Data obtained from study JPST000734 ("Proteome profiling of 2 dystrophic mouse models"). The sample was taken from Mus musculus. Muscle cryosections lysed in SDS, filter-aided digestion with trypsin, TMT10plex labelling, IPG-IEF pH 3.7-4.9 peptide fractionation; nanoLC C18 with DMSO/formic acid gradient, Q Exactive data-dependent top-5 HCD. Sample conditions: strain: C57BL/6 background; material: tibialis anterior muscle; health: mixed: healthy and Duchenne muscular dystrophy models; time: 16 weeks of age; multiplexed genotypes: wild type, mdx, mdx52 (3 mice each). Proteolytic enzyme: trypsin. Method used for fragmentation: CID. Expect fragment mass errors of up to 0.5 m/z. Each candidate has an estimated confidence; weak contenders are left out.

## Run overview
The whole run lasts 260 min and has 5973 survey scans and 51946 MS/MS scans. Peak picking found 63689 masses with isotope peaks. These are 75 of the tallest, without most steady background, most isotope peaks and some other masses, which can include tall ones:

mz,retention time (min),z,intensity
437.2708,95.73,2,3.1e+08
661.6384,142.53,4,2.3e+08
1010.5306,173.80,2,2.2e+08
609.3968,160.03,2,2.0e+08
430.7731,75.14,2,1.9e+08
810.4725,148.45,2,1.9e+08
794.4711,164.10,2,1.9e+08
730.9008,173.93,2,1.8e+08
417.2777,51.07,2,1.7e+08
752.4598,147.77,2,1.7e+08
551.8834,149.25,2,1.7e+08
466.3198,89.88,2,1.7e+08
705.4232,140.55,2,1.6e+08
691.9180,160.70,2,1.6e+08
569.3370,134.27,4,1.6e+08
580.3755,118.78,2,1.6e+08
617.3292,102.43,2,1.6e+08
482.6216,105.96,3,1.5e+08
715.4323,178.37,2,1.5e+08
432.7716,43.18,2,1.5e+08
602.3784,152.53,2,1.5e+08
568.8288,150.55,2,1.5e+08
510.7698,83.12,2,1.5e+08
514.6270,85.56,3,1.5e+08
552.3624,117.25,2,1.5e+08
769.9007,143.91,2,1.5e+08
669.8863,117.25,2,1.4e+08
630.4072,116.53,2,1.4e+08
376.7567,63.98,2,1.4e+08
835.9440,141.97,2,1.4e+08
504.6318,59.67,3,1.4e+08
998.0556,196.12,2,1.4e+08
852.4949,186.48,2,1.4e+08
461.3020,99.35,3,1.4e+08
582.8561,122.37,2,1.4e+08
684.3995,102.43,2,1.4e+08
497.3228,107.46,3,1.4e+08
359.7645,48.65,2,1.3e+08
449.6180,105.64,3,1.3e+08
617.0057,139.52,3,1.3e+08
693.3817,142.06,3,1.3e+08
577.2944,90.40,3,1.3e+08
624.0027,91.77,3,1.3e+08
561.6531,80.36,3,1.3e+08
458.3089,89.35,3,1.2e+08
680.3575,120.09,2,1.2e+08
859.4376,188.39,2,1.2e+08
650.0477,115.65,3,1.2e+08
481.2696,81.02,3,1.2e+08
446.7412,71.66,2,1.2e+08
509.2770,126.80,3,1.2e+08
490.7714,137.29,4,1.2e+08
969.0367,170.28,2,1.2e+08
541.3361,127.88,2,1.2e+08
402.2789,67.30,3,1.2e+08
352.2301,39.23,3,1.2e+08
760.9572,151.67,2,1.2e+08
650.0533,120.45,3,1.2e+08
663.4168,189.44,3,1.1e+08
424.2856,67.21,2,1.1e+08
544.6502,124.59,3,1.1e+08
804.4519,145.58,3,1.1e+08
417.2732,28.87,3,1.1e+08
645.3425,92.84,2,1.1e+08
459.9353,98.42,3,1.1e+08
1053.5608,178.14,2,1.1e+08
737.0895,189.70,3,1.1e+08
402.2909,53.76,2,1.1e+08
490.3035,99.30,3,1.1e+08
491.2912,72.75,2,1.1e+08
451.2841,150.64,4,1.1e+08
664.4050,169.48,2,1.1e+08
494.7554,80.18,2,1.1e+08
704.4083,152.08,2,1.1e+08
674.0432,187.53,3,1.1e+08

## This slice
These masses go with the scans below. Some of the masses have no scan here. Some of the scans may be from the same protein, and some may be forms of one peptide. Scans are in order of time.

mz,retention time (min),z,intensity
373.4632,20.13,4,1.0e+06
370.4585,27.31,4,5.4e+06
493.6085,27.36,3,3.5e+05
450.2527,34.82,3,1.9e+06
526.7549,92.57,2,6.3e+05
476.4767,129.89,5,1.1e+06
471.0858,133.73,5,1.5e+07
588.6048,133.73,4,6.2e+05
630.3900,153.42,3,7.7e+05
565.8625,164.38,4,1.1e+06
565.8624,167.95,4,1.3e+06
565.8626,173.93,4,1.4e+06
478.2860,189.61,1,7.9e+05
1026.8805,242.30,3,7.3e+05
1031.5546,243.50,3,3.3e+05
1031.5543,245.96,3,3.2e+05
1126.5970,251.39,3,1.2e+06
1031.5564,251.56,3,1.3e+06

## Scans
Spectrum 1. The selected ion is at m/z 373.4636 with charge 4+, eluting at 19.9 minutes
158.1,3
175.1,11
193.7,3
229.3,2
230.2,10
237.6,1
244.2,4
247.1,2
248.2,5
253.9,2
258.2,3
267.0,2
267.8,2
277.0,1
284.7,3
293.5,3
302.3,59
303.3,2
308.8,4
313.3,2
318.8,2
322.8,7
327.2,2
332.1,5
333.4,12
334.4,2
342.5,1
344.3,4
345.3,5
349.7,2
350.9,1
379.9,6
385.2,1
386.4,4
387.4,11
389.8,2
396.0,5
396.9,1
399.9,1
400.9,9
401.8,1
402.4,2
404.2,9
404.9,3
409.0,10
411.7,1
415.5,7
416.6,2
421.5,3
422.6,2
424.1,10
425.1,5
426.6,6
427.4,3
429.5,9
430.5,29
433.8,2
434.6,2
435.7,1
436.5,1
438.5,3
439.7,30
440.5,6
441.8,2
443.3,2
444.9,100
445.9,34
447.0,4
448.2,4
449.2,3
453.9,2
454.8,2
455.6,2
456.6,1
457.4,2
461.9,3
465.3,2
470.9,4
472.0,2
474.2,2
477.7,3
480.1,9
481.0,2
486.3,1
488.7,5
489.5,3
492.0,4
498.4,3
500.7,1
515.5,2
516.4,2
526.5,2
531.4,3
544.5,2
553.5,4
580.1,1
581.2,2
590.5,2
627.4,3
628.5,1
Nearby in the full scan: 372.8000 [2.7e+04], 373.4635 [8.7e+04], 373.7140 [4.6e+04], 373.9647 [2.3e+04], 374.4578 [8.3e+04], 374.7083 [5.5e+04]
Fragment assignments: b5^2 (444.9); y3^2 (302.3); b7^3 (439.7); b4^2 (387.4); y1 (175.1); y5^2 (424.1)
Proposed peptide: [+229.1629]-REEEDAK[+229.1629]R (confidence 99%)
Source protein: Troponin T, fast skeletal muscle (Tnnt3, Q9QZ47)

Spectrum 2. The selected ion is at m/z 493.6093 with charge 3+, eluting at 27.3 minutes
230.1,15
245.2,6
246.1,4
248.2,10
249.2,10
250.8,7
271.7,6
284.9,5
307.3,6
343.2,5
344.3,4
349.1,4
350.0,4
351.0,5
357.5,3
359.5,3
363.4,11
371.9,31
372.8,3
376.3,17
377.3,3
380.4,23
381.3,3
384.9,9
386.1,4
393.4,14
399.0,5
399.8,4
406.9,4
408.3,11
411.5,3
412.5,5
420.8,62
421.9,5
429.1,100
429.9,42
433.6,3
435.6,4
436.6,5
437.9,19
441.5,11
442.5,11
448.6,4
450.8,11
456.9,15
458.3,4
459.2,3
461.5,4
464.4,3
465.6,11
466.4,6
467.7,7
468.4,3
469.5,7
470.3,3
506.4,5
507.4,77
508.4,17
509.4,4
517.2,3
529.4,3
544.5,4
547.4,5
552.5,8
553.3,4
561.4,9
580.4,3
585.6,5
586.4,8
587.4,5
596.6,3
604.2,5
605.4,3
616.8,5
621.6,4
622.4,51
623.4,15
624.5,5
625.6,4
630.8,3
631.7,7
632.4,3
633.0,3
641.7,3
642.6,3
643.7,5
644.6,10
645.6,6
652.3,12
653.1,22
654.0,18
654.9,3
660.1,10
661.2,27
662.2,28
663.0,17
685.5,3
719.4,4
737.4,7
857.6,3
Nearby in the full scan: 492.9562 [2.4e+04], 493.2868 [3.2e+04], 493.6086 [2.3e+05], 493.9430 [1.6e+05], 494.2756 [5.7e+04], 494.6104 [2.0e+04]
Fragment assignments: b5^2 (429.1); y2 (507.4); y3 (622.4); b4^2 (371.9); y2 iso1 (508.4); y1 (376.3); y3 iso1 (623.4); b7^2 (552.5); y4 (737.4); y1 iso1 (377.3); b5 (857.6)
Proposed peptide: [+229.1629]-RRAEDDMK[+229.1629] (confidence 99%)
Source protein: Troponin T, fast skeletal muscle (Tnnt3, Q9QZ47)

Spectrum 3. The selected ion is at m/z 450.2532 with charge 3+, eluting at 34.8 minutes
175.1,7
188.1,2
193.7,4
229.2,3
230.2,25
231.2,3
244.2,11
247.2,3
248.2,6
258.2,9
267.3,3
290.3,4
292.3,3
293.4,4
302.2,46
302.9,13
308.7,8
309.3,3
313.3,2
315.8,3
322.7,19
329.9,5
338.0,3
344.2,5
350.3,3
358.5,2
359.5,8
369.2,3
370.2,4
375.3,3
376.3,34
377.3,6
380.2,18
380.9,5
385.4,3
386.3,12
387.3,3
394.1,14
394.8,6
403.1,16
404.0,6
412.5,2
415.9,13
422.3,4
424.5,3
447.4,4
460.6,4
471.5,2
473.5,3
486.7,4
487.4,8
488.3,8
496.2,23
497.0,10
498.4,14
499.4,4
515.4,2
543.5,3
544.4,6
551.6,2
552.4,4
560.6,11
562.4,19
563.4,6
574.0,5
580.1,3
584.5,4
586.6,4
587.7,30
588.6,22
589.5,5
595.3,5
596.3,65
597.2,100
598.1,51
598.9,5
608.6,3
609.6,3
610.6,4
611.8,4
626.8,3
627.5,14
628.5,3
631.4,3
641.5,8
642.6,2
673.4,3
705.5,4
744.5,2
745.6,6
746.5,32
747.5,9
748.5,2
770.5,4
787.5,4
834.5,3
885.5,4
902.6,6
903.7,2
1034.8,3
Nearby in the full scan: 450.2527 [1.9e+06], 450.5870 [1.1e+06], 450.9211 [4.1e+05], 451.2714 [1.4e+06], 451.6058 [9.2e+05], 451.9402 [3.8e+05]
Fragment assignments: y1 (376.3); y3 (562.4); b3^2 (322.7); b4^2 (394.1); b3-NH3 (627.5); b2-NH3 (498.4); b1 (386.3); b2^2 (258.2); b6^2 or a2 (487.4); y1 iso1 (377.3); b5 (902.6); y3 iso1 (563.4); y2 (447.4); y4 (705.5); b2-NH3 iso1 (499.4); b4 (787.5); y5 (834.5); b1 iso1 (387.3); b3-NH3 iso1 (628.5); b2 (515.4); b5 iso1 (903.7)
Proposed peptide: [+229.1629]-REEE[+14.0157]DAK[+229.1629] (confidence 75%) or [+229.1629]-REE[+14.0157]EDAK[+229.1629] (confidence 15%)
Source protein: Troponin T, fast skeletal muscle (Tnnt3, Q9QZ47)

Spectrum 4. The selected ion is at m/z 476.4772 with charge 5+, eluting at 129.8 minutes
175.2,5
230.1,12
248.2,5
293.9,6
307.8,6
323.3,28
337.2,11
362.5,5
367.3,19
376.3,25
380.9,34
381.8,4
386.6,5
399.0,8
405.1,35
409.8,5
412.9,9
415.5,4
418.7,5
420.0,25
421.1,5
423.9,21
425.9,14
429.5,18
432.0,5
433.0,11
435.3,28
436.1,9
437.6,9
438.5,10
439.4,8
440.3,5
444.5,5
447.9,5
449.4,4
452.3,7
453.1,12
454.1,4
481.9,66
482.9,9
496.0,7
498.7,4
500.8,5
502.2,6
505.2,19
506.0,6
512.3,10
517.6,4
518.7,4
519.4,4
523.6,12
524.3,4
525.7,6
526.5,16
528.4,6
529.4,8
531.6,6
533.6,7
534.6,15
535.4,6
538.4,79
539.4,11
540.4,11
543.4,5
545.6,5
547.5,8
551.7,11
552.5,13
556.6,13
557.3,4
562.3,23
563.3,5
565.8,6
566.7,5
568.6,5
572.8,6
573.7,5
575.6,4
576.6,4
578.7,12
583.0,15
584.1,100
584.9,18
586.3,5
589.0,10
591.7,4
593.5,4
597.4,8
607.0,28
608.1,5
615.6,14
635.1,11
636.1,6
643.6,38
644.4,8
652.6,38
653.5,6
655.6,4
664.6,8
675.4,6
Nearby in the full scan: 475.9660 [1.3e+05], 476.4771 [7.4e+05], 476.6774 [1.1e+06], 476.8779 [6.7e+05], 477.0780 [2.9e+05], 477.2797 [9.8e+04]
Fragment assignments: b7^2 (584.1); y7^2 (538.4); y6^2 (481.9); b8^2 (652.6); b8-H2O^2 (643.6); y8^3 (405.1); y4^2 (380.9); y8^2 (607.0); b6^2 (526.5); b4^2 (412.9); y9^2 (664.6); b2-NH3 (597.4); y1 (175.2)
Proposed peptide: [+229.1629]-RK[+100.0160]PLNIDHLSDDK[+229.1629]LR (confidence 75%)
Source protein: Troponin T, fast skeletal muscle (Tnnt3, Q9QZ47), if the peptide is right

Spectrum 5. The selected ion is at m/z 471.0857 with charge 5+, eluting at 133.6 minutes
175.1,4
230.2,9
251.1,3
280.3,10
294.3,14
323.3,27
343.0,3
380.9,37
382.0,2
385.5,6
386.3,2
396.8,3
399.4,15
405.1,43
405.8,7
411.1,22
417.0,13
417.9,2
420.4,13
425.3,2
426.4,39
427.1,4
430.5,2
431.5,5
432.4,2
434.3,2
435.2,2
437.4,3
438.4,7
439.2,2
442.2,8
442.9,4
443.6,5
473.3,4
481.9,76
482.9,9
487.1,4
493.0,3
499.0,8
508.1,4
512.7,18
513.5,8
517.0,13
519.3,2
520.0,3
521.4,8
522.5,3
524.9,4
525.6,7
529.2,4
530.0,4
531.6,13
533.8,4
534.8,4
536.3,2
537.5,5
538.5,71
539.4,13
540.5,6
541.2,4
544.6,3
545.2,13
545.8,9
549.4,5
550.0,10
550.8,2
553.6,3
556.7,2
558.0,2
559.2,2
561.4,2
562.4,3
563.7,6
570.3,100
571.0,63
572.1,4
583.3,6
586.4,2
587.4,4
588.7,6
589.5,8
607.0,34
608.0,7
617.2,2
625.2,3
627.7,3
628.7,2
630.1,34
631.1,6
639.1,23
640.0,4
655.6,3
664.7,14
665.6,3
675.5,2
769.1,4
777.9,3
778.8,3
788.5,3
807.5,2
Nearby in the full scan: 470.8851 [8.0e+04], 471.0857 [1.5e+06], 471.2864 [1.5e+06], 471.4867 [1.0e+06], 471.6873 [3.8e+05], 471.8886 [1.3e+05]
Fragment assignments: b6^2 (570.3); y6^2 (481.9); y7^2 (538.5); y8^3 (405.1); b7^3 (426.4); y4^2 (380.9); y8^2 (607.0); b7-H2O^2 (630.1); y3^2 (323.3); b7^2 (639.1); b3^2 (399.4); b1^2 (294.3); y9^2 (664.7); b10^3 (531.6); y1 (175.1); b1 (587.4)
Proposed peptide: [+229.1629]-K[+229.1629]PLNIDHLSDDK[+229.1629]LR (confidence 99%)
Source protein: Troponin T, fast skeletal muscle (Tnnt3, Q9QZ47)

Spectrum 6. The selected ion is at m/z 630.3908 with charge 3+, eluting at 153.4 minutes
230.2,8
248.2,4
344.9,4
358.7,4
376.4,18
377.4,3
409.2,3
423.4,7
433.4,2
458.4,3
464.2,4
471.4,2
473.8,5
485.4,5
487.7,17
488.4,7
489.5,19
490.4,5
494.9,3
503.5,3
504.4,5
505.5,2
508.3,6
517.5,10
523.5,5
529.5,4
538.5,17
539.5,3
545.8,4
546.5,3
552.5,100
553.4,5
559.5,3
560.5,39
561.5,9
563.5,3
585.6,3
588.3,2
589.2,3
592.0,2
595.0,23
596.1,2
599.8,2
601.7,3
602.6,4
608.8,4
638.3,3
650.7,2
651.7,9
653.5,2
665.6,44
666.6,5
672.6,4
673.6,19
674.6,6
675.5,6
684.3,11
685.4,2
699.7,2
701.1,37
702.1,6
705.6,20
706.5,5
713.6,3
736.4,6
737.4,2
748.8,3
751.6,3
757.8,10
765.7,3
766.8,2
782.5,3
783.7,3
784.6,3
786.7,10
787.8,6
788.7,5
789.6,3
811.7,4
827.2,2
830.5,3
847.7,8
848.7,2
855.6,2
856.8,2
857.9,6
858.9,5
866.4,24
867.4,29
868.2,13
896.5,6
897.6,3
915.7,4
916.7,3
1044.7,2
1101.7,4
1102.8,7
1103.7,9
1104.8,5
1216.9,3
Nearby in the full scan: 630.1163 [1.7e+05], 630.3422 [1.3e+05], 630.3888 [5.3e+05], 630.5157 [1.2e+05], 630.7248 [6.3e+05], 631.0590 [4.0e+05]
Fragment assignments: b5^2 (552.5); b7^2 (665.6); y3 (560.5); b8^2 (701.1); y4 (673.6); y2 (489.5); y1 (376.4); b4^2 (487.7); b9^2 (757.8); y5 (786.7); y3 iso1 (561.5); b5 (1103.7); y5 iso1 (787.8); y4 iso1 (674.6); b5 iso1 (1104.8); y2 iso1 (490.4); y6 (915.7); a1 (559.5); y6^2 (458.4); y1 iso1 (377.4); y7 (1044.7)
Proposed peptide: [+229.1629]-K[+229.1629]EEEELIALK[+229.1629] (confidence 99%)
Source protein: Troponin T, fast skeletal muscle (Tnnt3, Q9QZ47) (or a close relative)

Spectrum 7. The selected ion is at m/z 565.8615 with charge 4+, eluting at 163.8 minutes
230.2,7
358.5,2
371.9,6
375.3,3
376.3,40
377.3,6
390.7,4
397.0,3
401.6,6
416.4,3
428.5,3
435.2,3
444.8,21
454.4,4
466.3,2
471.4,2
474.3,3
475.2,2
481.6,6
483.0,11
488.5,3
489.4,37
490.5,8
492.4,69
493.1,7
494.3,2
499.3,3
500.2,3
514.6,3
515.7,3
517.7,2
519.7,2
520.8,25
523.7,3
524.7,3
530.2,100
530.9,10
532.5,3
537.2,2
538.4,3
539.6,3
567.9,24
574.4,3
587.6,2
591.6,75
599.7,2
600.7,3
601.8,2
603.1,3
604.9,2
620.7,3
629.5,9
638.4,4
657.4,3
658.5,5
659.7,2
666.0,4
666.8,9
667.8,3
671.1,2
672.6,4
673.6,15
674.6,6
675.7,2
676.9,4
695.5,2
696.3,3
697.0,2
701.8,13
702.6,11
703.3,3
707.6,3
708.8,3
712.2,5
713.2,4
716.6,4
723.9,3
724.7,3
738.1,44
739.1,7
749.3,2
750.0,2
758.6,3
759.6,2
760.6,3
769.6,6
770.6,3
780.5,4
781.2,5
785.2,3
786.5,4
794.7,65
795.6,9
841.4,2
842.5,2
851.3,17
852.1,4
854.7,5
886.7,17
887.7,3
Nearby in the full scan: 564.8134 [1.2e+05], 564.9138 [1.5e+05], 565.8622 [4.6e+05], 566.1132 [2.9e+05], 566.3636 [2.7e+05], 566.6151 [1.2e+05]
Compared with scan 6, this peptide measures about 371.27 Da heavier. The peaks in common include scan 6's y1, y2 and y4. Shifted by that mass, divided by the ion's charge: scan 6's b5^2 to 738.1 (b6^2 here), b7^2 to 851.3 (b8^2 here), b8^2 to 886.7 (b9^2 here).
Fragment assignments: y7^2 (530.2); b9^3 (591.6); b6^3 (492.4); b7^2 (794.7); b6^2 (738.1); y1 (376.3); y2 (489.4); y7-H2O^2 (520.8); b8^3 (567.9); b5^3 (444.8); b9^2 (886.7); b8^2 (851.3); y4 (673.6); b5^2 (666.8); b10^3 (629.5); y2 iso1 (490.5); y1 iso1 (377.3); y4 iso1 (674.6)
Proposed peptide: [+229.1629]-K[+229.1629]K[+229.1629]EEEE[+14.0157]LIALK[+229.1629] (confidence 60%) or [+229.1629]-K[+229.1629]K[+229.1629]EEE[+14.0157]ELIALK[+229.1629] (confidence 25%) or [+229.1629]-K[+229.1629]K[+229.1629]EE[+14.0157]EELIALK[+229.1629] (confidence 5%)
Source protein: Troponin T, fast skeletal muscle (Tnnt3, Q9QZ47) (or a close relative)

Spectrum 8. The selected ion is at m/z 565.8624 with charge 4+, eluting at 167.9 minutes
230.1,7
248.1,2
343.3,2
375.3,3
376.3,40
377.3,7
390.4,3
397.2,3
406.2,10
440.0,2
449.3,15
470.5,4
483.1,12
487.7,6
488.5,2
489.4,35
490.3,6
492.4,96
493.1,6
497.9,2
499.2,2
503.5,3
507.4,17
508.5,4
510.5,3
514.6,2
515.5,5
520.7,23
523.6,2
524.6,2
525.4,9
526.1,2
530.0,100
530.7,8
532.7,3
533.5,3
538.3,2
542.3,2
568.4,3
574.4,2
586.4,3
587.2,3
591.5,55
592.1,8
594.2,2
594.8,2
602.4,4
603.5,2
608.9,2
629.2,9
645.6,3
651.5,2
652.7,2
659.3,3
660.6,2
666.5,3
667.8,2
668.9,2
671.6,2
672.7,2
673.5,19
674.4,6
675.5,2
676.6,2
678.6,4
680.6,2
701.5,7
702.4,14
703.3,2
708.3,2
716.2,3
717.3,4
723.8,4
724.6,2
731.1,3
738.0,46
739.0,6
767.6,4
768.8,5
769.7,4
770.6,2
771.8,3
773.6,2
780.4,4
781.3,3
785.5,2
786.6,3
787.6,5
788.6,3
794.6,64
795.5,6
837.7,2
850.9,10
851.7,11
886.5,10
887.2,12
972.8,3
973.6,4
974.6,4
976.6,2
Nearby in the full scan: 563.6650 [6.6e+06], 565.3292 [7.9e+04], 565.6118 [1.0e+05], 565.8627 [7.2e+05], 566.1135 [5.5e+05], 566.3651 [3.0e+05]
Fragment assignments: y7^2 (530.0); b6^3 (492.4); b7^2 (794.6); b9^3 (591.5); b6^2 (738.0); y1 (376.3); y2 (489.4); y4 (673.5); b8^2 (850.9); b9^2 (886.5); b10^3 (629.2); y1 iso1 (377.3); y2 iso1 (490.3); y4 iso1 (674.4); y5 (786.6)
Proposed peptide: [+229.1629]-K[+229.1629]K[+229.1629]EEEE[+14.0157]LIALK[+229.1629] (confidence 40%) or [+229.1629]-K[+229.1629]K[+229.1629]EE[+14.0157]EELIALK[+229.1629] (confidence 20%) or [+229.1629]-K[+229.1629]K[+229.1629]E[+14.0157]EEELIALK[+229.1629] (confidence 20%) or [+229.1629]-K[+229.1629]K[+229.1629]EEE[+14.0157]ELIALK[+229.1629] (confidence 5%)
Source protein: Troponin T, fast skeletal muscle (Tnnt3, Q9QZ47) (or a close relative)

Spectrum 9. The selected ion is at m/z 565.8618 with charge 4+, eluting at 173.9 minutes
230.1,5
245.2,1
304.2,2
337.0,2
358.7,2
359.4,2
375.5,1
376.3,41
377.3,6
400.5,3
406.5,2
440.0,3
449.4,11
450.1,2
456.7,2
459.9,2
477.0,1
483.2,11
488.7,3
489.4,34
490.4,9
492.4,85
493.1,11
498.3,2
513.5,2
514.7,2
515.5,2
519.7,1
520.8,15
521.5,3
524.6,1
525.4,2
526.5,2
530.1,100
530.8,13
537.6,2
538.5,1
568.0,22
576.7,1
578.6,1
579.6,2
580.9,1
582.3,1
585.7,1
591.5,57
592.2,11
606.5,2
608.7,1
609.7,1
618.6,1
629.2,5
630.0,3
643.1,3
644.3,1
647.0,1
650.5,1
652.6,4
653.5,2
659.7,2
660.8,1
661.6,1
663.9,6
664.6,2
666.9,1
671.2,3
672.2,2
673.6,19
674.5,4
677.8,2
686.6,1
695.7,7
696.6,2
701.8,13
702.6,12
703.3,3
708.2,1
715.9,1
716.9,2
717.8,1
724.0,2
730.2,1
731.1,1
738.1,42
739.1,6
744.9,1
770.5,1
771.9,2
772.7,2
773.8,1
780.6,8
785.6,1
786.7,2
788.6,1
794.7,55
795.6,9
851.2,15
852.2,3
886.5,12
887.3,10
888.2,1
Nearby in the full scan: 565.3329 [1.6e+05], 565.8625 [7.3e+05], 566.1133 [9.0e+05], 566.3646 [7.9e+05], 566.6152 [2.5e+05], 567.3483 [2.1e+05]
Fragment assignments: no assignments
Proposed peptide: none found

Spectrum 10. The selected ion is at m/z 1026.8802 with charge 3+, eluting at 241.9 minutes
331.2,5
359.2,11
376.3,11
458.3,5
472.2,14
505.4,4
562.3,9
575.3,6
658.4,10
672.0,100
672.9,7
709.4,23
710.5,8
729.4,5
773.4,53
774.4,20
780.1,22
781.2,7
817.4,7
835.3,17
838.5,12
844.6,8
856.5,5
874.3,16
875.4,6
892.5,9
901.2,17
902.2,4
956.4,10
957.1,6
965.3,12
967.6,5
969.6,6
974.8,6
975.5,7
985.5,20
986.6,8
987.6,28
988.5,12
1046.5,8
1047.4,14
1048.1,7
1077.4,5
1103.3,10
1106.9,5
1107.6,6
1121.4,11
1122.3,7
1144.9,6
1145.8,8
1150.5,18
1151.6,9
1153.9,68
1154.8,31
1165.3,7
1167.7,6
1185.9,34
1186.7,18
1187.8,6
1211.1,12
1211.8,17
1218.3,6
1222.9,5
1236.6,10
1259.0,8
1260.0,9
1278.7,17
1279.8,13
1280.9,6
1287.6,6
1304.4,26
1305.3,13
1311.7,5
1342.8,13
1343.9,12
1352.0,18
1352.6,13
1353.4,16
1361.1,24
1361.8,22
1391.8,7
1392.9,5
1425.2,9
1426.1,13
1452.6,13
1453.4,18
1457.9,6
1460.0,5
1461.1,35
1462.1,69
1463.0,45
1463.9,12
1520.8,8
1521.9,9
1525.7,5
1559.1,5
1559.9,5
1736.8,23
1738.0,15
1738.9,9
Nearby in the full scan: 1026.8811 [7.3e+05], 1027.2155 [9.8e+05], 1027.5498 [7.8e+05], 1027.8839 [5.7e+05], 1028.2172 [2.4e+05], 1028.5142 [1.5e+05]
Fragment assignments: y7^2 (672.0); y15^2 (1153.9); b4 (773.4); b15^2 (1185.9); b6 (987.6); y17^2 (1304.4); y18^2 (1361.1); b12 (1736.8); y4 (709.4); y9^2 (780.1); b4 iso1 (774.4); y6 (985.5); b7 (1150.5); b8 (1278.7); y11^2 (901.2); b5 (874.3); b12 iso1 (1738.0); b2 (472.2); y7 (1342.8); b8 iso1 (1279.8); y12^2 (965.3); y7 iso1 (1343.9); y5 (838.5); y16^2 (1211.1); b6 iso1 (988.5); y1 (376.3); b14^2 (1121.4); b1 (359.2); y14^2 (1103.3); b3 (658.4); y3 (562.3); b7 iso1 (1151.6); b16^2 (1259.0); y13^2 (1046.5); y6 iso1 (986.6); y10^2 (844.6); y4 iso1 (710.5); b10 (1520.8); b9 (1391.8); b6-H2O (969.6); b17^2 (1287.6); y8 (1457.9); b5 iso1 (875.4); b9 iso1 (1392.9); y6-H2O (967.6); a1 (331.2); b5-H2O (856.5); y2 (505.4)
Proposed peptide: [+229.1629]-ELWDTLYQLETDK[+229.1629]FEFGEK[+229.1629] (confidence 99%)
Source protein: Troponin T, fast skeletal muscle (Tnnt3, Q9QZ47)

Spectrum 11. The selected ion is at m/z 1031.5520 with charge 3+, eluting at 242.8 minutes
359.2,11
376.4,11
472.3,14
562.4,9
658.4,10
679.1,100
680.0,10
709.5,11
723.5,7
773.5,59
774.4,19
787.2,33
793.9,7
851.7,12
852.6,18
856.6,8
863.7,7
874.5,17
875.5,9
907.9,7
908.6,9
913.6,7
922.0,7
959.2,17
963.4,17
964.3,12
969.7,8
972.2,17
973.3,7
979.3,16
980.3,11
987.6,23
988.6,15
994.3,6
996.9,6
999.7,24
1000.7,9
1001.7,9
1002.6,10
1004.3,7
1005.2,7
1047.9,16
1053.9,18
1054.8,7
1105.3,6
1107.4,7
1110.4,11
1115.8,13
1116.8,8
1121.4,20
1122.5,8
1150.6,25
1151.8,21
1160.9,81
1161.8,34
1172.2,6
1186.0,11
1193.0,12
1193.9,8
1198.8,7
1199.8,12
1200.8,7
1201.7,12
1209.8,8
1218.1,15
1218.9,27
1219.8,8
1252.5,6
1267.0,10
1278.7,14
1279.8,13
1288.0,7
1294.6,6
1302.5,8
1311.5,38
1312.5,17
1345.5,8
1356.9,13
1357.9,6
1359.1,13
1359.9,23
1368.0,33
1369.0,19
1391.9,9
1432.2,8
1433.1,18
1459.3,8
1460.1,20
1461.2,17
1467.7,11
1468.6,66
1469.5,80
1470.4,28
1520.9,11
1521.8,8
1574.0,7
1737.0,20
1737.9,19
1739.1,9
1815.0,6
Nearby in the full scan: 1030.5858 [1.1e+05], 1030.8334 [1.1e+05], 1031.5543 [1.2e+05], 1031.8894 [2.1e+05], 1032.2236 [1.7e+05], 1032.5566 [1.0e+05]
Against scan 10, the neutral mass is about 14.02 Da heavier. Shared peaks include scan 10's b8, b9, b10, b12, b14^2, y1, y3 and y4. Shifted by that mass, divided by the ion's charge: scan 10's b15^2 to 1193.0, y5 to 852.6, y6 to 999.7, y7 to 1356.9, y7^2 to 679.1.
Fragment assignments: y7^2 (679.1); y15^2 (1160.9); b4 (773.5); y17^2 (1311.5); y9^2 (787.2); y18^2 (1368.0); b7 (1150.6); y6 (999.7); b6 (987.6); b7 iso1 (1151.8); b14^2 (1121.4); b12 (1737.0); b4 iso1 (774.4); b12 iso1 (1737.9); y13^2 (1053.9); y5 (852.6); y12^2 (972.2); b5 (874.5); b13^2 (1047.9); b6 iso1 (988.6); b8 (1278.7); b2 (472.3); y7 (1356.9); b8 iso1 (1279.8); y10^2 (851.7); b15^2 (1193.0); y1 (376.4); b10 (1520.9); y14^2 (1110.4); y4 (709.5); b1 (359.2); b3 (658.4); y6 iso1 (1000.7); b9 (1391.9); y3 (562.4); b5 iso1 (875.5); b10 iso1 (1521.8); b6-H2O (969.7); y7 iso1 (1357.9); y11 (1815.0)
Proposed peptide: [+229.1629]-ELWDTLYQLETDK[+229.1629]FE[+14.0157]FGEK[+229.1629] (confidence 80%) or [+229.1629]-ELWDTLYQLETDK[+229.1629]FEFGE[+14.0157]K[+229.1629] (confidence 5%)
Source protein: Troponin T, fast skeletal muscle (Tnnt3, Q9QZ47)

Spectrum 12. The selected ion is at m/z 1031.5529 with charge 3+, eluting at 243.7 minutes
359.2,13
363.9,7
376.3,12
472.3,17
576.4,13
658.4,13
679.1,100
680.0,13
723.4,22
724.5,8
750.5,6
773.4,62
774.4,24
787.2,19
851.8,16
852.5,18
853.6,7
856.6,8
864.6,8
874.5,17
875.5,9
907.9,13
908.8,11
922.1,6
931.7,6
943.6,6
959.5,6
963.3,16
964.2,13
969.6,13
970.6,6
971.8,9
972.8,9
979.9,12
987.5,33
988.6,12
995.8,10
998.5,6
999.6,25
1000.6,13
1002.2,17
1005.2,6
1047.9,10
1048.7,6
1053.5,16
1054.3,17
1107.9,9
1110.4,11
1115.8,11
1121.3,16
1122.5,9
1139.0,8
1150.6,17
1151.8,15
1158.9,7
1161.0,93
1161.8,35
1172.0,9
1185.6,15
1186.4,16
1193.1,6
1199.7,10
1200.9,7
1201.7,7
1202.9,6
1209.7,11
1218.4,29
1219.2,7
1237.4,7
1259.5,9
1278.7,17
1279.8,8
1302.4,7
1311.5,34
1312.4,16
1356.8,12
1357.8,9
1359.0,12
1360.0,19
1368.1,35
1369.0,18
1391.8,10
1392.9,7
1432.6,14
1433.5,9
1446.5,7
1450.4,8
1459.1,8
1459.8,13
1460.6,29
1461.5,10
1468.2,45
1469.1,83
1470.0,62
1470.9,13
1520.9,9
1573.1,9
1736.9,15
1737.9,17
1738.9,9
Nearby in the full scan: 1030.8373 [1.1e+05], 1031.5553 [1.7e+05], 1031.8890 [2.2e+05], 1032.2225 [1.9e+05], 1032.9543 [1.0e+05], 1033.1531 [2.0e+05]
Against scan 10, this peptide measures about 14.02 Da heavier. The peaks in common include that scan's b8, b9, b10, b12, b14^2, b15^2, b16^2 and y1. Moved by the same mass: scan 10's y3 to 576.4, y4 to 723.4, y5 to 852.5, y6 to 999.6, y7 to 1356.8.
Fragment assignments: y7^2 (679.1); y15^2 (1161.0); b4 (773.4); y18^2 (1368.1); y17^2 (1311.5); b6 (987.5); y16^2 (1218.4); y6 (999.6); b4 iso1 (774.4); y4 (723.4); y9^2 (787.2); y5 (852.5); b8 (1278.7); b2 (472.3); b7 (1150.6); b12 iso1 (1737.9); b5 (874.5); b14^2 (1121.3); y10^2 (851.8); y13^2 (1053.5); b12 (1736.9); b7 iso1 (1151.8); b15^2 (1185.6); y11^2 (907.9); b3 (658.4); b1 (359.2); b6-H2O (969.6); y3 (576.4); y6 iso1 (1000.6); b6 iso1 (988.6); y7 (1356.8); y1 (376.3); y14^2 (1110.4); b13^2 (1047.9); b9 (1391.8); b16^2 (1259.5); b10 (1520.9); b5 iso1 (875.5); y7 iso1 (1357.8); y4 iso1 (724.5); b5-H2O (856.6); b8 iso1 (1279.8); y17-H2O^2 (1302.4); b9 iso1 (1392.9); y5 iso1 (853.6); b6-H2O iso1 (970.6); a6 (959.5)
Proposed peptide: [+229.1629]-ELWDTLYQLETDK[+229.1629]FEFGE[+14.0157]K[+229.1629] (confidence 90%)
Source protein: Troponin T, fast skeletal muscle (Tnnt3, Q9QZ47)

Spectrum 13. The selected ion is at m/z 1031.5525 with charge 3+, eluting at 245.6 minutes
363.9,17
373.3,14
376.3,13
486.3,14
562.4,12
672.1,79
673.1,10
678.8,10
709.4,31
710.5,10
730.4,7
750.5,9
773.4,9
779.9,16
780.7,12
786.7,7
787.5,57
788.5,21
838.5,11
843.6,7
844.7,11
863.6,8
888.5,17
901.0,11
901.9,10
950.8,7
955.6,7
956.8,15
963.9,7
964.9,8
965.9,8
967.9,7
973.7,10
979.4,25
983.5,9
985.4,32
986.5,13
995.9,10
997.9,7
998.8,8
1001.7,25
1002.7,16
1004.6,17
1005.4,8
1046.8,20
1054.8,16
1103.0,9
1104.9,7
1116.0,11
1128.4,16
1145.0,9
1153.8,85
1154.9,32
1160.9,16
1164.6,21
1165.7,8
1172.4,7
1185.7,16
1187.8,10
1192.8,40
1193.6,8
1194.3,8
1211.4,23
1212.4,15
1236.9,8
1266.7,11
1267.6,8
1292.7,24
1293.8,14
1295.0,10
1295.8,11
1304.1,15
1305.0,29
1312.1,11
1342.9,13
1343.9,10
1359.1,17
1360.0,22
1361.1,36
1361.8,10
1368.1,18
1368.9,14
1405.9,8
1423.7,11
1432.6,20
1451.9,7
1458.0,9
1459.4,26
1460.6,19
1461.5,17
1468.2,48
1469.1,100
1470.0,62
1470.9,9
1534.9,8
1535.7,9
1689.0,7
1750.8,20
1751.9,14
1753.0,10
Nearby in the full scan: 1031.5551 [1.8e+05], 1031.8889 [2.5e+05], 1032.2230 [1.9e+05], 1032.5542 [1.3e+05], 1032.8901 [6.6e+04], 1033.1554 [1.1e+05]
Compared with scan 10, this peptide measures about 14.02 Da heavier. Shared peaks include that scan's y11^2, y12^2, y13^2, y14^2, y15^2, y16^2, y17^2 and y18^2. Shifted by that mass: that scan's b1 to 373.3, b2 to 486.3, b4 to 787.5, b5 to 888.5, b6 to 1001.7.
Fragment assignments: y15^2 (1153.8); y7^2 (672.1); b4 (787.5); b15^2 (1192.8); y18^2 (1361.1); y6 (985.4); y4 (709.4); b6 (1001.7); b8 (1292.7); y16^2 (1211.4); b7 (1164.6); b4 iso1 (788.5); y13^2 (1046.8); b12 (1750.8); b5 (888.5); b18^2 (1359.1); b6 iso1 (1002.7); b13^2 (1054.8); y9^2 (779.9); b14^2 (1128.4); y17^2 (1304.1); b2 (486.3); b8 iso1 (1293.8); b12 iso1 (1751.9); b1 (373.3); y6 iso1 (986.5); y1 (376.3); y7 (1342.9); y3 (562.4); y11^2 (901.0); y10^2 (844.7); y5 (838.5); y7 iso1 (1343.9); y4 iso1 (710.5); b6-H2O (983.5); y14^2 (1103.0); b10 (1534.9); y12^2 (964.9); b9 (1405.9); b7 iso1 (1165.7)
Proposed peptide: [+229.1629]-E[+14.0157]LWDTLYQLETDK[+229.1629]FEFGEK[+229.1629] (confidence 90%)
Source protein: Troponin T, fast skeletal muscle (Tnnt3, Q9QZ47)

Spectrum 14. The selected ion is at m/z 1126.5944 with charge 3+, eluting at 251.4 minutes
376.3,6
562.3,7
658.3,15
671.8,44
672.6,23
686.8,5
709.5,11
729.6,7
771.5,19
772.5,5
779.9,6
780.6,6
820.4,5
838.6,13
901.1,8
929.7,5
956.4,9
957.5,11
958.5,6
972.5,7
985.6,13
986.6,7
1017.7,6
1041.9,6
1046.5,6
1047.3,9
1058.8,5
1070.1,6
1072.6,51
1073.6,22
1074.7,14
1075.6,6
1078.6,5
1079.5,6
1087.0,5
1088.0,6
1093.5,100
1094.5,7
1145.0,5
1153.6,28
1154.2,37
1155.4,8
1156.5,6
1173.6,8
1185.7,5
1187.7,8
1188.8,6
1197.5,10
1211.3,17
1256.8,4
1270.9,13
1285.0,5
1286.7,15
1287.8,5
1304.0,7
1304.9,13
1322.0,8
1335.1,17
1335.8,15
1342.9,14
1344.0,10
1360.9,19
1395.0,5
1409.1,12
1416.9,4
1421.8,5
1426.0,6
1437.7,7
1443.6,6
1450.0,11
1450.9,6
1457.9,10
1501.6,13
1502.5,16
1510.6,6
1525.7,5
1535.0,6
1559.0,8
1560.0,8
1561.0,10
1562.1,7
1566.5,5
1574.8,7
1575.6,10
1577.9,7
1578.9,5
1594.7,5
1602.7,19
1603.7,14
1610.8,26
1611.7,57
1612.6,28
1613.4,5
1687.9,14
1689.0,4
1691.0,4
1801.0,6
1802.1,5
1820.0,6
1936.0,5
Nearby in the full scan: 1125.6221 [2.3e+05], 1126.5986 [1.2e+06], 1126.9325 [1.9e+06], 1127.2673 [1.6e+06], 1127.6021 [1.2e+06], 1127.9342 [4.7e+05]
Relative to scan 10, this peptide measures about 299.14 Da heavier. Recurring here: that scan's y7^2, y8, y9^2, y11^2, y13^2, y15^2, y16^2 and y18^2. Shifted by that mass: that scan's b1 to 658.3 (b3 here), b2 to 771.5 (b4 here), b3 to 957.5 (b5 here), b4 to 1072.6 (b6 here), b5 to 1173.6 (b7 here).
Fragment assignments: b6 (1072.6); y7^2 (671.8); y15^2 (1153.6); b6 iso1 (1073.6); y18^2 (1360.9); b4 (771.5); y16^2 (1211.3); b17^2 (1335.1); b3 (658.3); b8 (1286.7); y10 (1687.9); y7 (1342.9); b16^2 (1270.9); b20^2 (1501.6); y6 (985.6); y5 (838.6); b18^2 (1409.1); b5 (957.5); y4 (709.5); b15^2 (1197.5); y7 iso1 (1344.0); y8 (1457.9); y9 (1559.0); b7 (1173.6); y9 iso1 (1560.0); y11^2 (901.1); y3 (562.3); b10 (1577.9); y6 iso1 (986.6); y13^2 (1046.5); b5 iso1 (958.5); y9^2 (779.9); y1 (376.3); b12 (1820.0); y11 (1801.0); b8 iso1 (1287.8); b10 iso1 (1578.9); y5-H2O (820.4); a9 (1421.8); b4 iso1 (772.5); y11 iso1 (1802.1); y10 iso1 (1689.0); b11 (1691.0)
Proposed peptide: [+229.1629]-AK[+100.0160]ELWDTLYQLETDK[+229.1629]FEFGEK[+229.1629] (confidence 90%)
Source protein: Troponin T, fast skeletal muscle (Tnnt3, Q9QZ47)

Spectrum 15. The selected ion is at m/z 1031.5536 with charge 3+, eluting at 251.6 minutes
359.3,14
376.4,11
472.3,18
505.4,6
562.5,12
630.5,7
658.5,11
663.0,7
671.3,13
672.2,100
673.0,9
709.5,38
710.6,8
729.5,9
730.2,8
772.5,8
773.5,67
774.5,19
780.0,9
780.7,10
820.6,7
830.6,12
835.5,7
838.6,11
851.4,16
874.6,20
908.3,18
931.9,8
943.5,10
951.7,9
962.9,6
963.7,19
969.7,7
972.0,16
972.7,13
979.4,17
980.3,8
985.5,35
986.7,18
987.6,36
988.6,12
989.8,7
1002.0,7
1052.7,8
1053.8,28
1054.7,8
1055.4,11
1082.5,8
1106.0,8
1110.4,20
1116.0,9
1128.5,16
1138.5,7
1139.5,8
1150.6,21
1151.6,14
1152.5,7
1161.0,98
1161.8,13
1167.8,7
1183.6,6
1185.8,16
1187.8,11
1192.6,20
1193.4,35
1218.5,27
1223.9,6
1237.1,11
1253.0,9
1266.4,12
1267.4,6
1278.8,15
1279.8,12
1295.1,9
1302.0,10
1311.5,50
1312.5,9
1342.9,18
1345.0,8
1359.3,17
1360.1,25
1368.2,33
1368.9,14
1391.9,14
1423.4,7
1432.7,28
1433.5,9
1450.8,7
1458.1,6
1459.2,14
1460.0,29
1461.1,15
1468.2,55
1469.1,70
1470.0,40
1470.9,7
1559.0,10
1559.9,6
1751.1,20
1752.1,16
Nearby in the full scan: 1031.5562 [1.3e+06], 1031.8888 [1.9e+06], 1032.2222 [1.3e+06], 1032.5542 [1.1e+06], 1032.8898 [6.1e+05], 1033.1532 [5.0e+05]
Same precursor as scan 12, but 8 min later. A modification may sit on another residue here, which would move the fragments between the two sites. Shared peaks include scan 12's y10^2, y11^2, y13^2, y14^2, y15^2, y16^2, y17^2 and y18^2.
Fragment assignments: y7^2 (672.2); y15^2 (1161.0); b4 (773.5); y17^2 (1311.5); y4 (709.5); b6 (987.6); y6 (985.5); y18^2 (1368.2); y13^2 (1053.8); y16^2 (1218.5); b7 (1150.6); b12 (1751.1); b5 (874.6); y14^2 (1110.4); b4 iso1 (774.5); y7 (1342.9); y6 iso1 (986.7); b2 (472.3); y11^2 (908.3); y12^2 (972.0); b14^2 (1128.5); b12 iso1 (1752.1); y10^2 (851.4); b8 (1278.8); b7 iso1 (1151.6); b1 (359.3); b9 (1391.9); b8 iso1 (1279.8); b16^2 (1266.4); y3 (562.5); b6 iso1 (988.6); y5 (838.6); b3 (658.5); y1 (376.4); y9 (1559.0); y8^2 (729.5); b17^2 (1295.1); y9^2 (780.0); y4 iso1 (710.6); b6-H2O (969.7); a3 (630.5); y5-H2O (820.6); b15-H2O^2 (1183.6); y2 (505.4); y9 iso1 (1559.9); y8 (1458.1)
Proposed peptide: [+229.1629]-ELWDTLYQLE[+14.0157]TDK[+229.1629]FEFGEK[+229.1629] (confidence 90%)
Source protein: Troponin T, fast skeletal muscle (Tnnt3, Q9QZ47)

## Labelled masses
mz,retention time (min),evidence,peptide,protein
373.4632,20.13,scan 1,[+229.1629]-REEEDAK[+229.1629]R,Tnnt3
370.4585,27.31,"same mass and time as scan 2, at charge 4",[+229.1629]-RRAEDDMK[+229.1629],Tnnt3
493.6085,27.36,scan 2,[+229.1629]-RRAEDDMK[+229.1629],Tnnt3
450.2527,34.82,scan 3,[+229.1629]-REEE[+14.0157]DAK[+229.1629] (site uncertain),Tnnt3
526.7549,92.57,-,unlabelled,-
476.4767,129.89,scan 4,[+229.1629]-RK[+100.0160]PLNIDHLSDDK[+229.1629]LR (uncertain),"Tnnt3, if the peptide is right"
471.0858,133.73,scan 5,[+229.1629]-K[+229.1629]PLNIDHLSDDK[+229.1629]LR,Tnnt3
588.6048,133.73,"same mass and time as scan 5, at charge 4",[+229.1629]-K[+229.1629]PLNIDHLSDDK[+229.1629]LR,Tnnt3
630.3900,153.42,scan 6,[+229.1629]-K[+229.1629]EEEELIALK[+229.1629],Tnnt3 (or a close relative)
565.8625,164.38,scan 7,[+229.1629]-K[+229.1629]K[+229.1629]EEEE[+14.0157]LIALK[+229.1629] (site uncertain),Tnnt3 (or a close relative)
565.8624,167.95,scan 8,[+229.1629]-K[+229.1629]K[+229.1629]EEEE[+14.0157]LIALK[+229.1629] (site uncertain),Tnnt3 (or a close relative)
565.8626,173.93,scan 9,unlabelled,-
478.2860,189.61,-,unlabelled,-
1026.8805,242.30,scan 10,[+229.1629]-ELWDTLYQLETDK[+229.1629]FEFGEK[+229.1629],Tnnt3
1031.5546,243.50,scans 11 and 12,[+229.1629]-ELWDTLYQLETDK[+229.1629]FEFGE[+14.0157]K[+229.1629],Tnnt3
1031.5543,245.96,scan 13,[+229.1629]-E[+14.0157]LWDTLYQLETDK[+229.1629]FEFGEK[+229.1629],Tnnt3
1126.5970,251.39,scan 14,[+229.1629]-AK[+100.0160]ELWDTLYQLETDK[+229.1629]FEFGEK[+229.1629],Tnnt3
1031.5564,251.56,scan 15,[+229.1629]-ELWDTLYQLE[+14.0157]TDK[+229.1629]FEFGEK[+229.1629],Tnnt3

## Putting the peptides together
- Scans 1, 2, 3, 5, 6, 7, 8, 10, 11, 12, 13, 14 and 15: 8 peptides of Troponin T, fast skeletal muscle (Tnnt3, Q9QZ47). These scans cover residues 97-107, 142-156, 198-211 and 214-234 of its 272 residues. 2 of the peptides could also come from a close relative. Scan 4 may belong here too.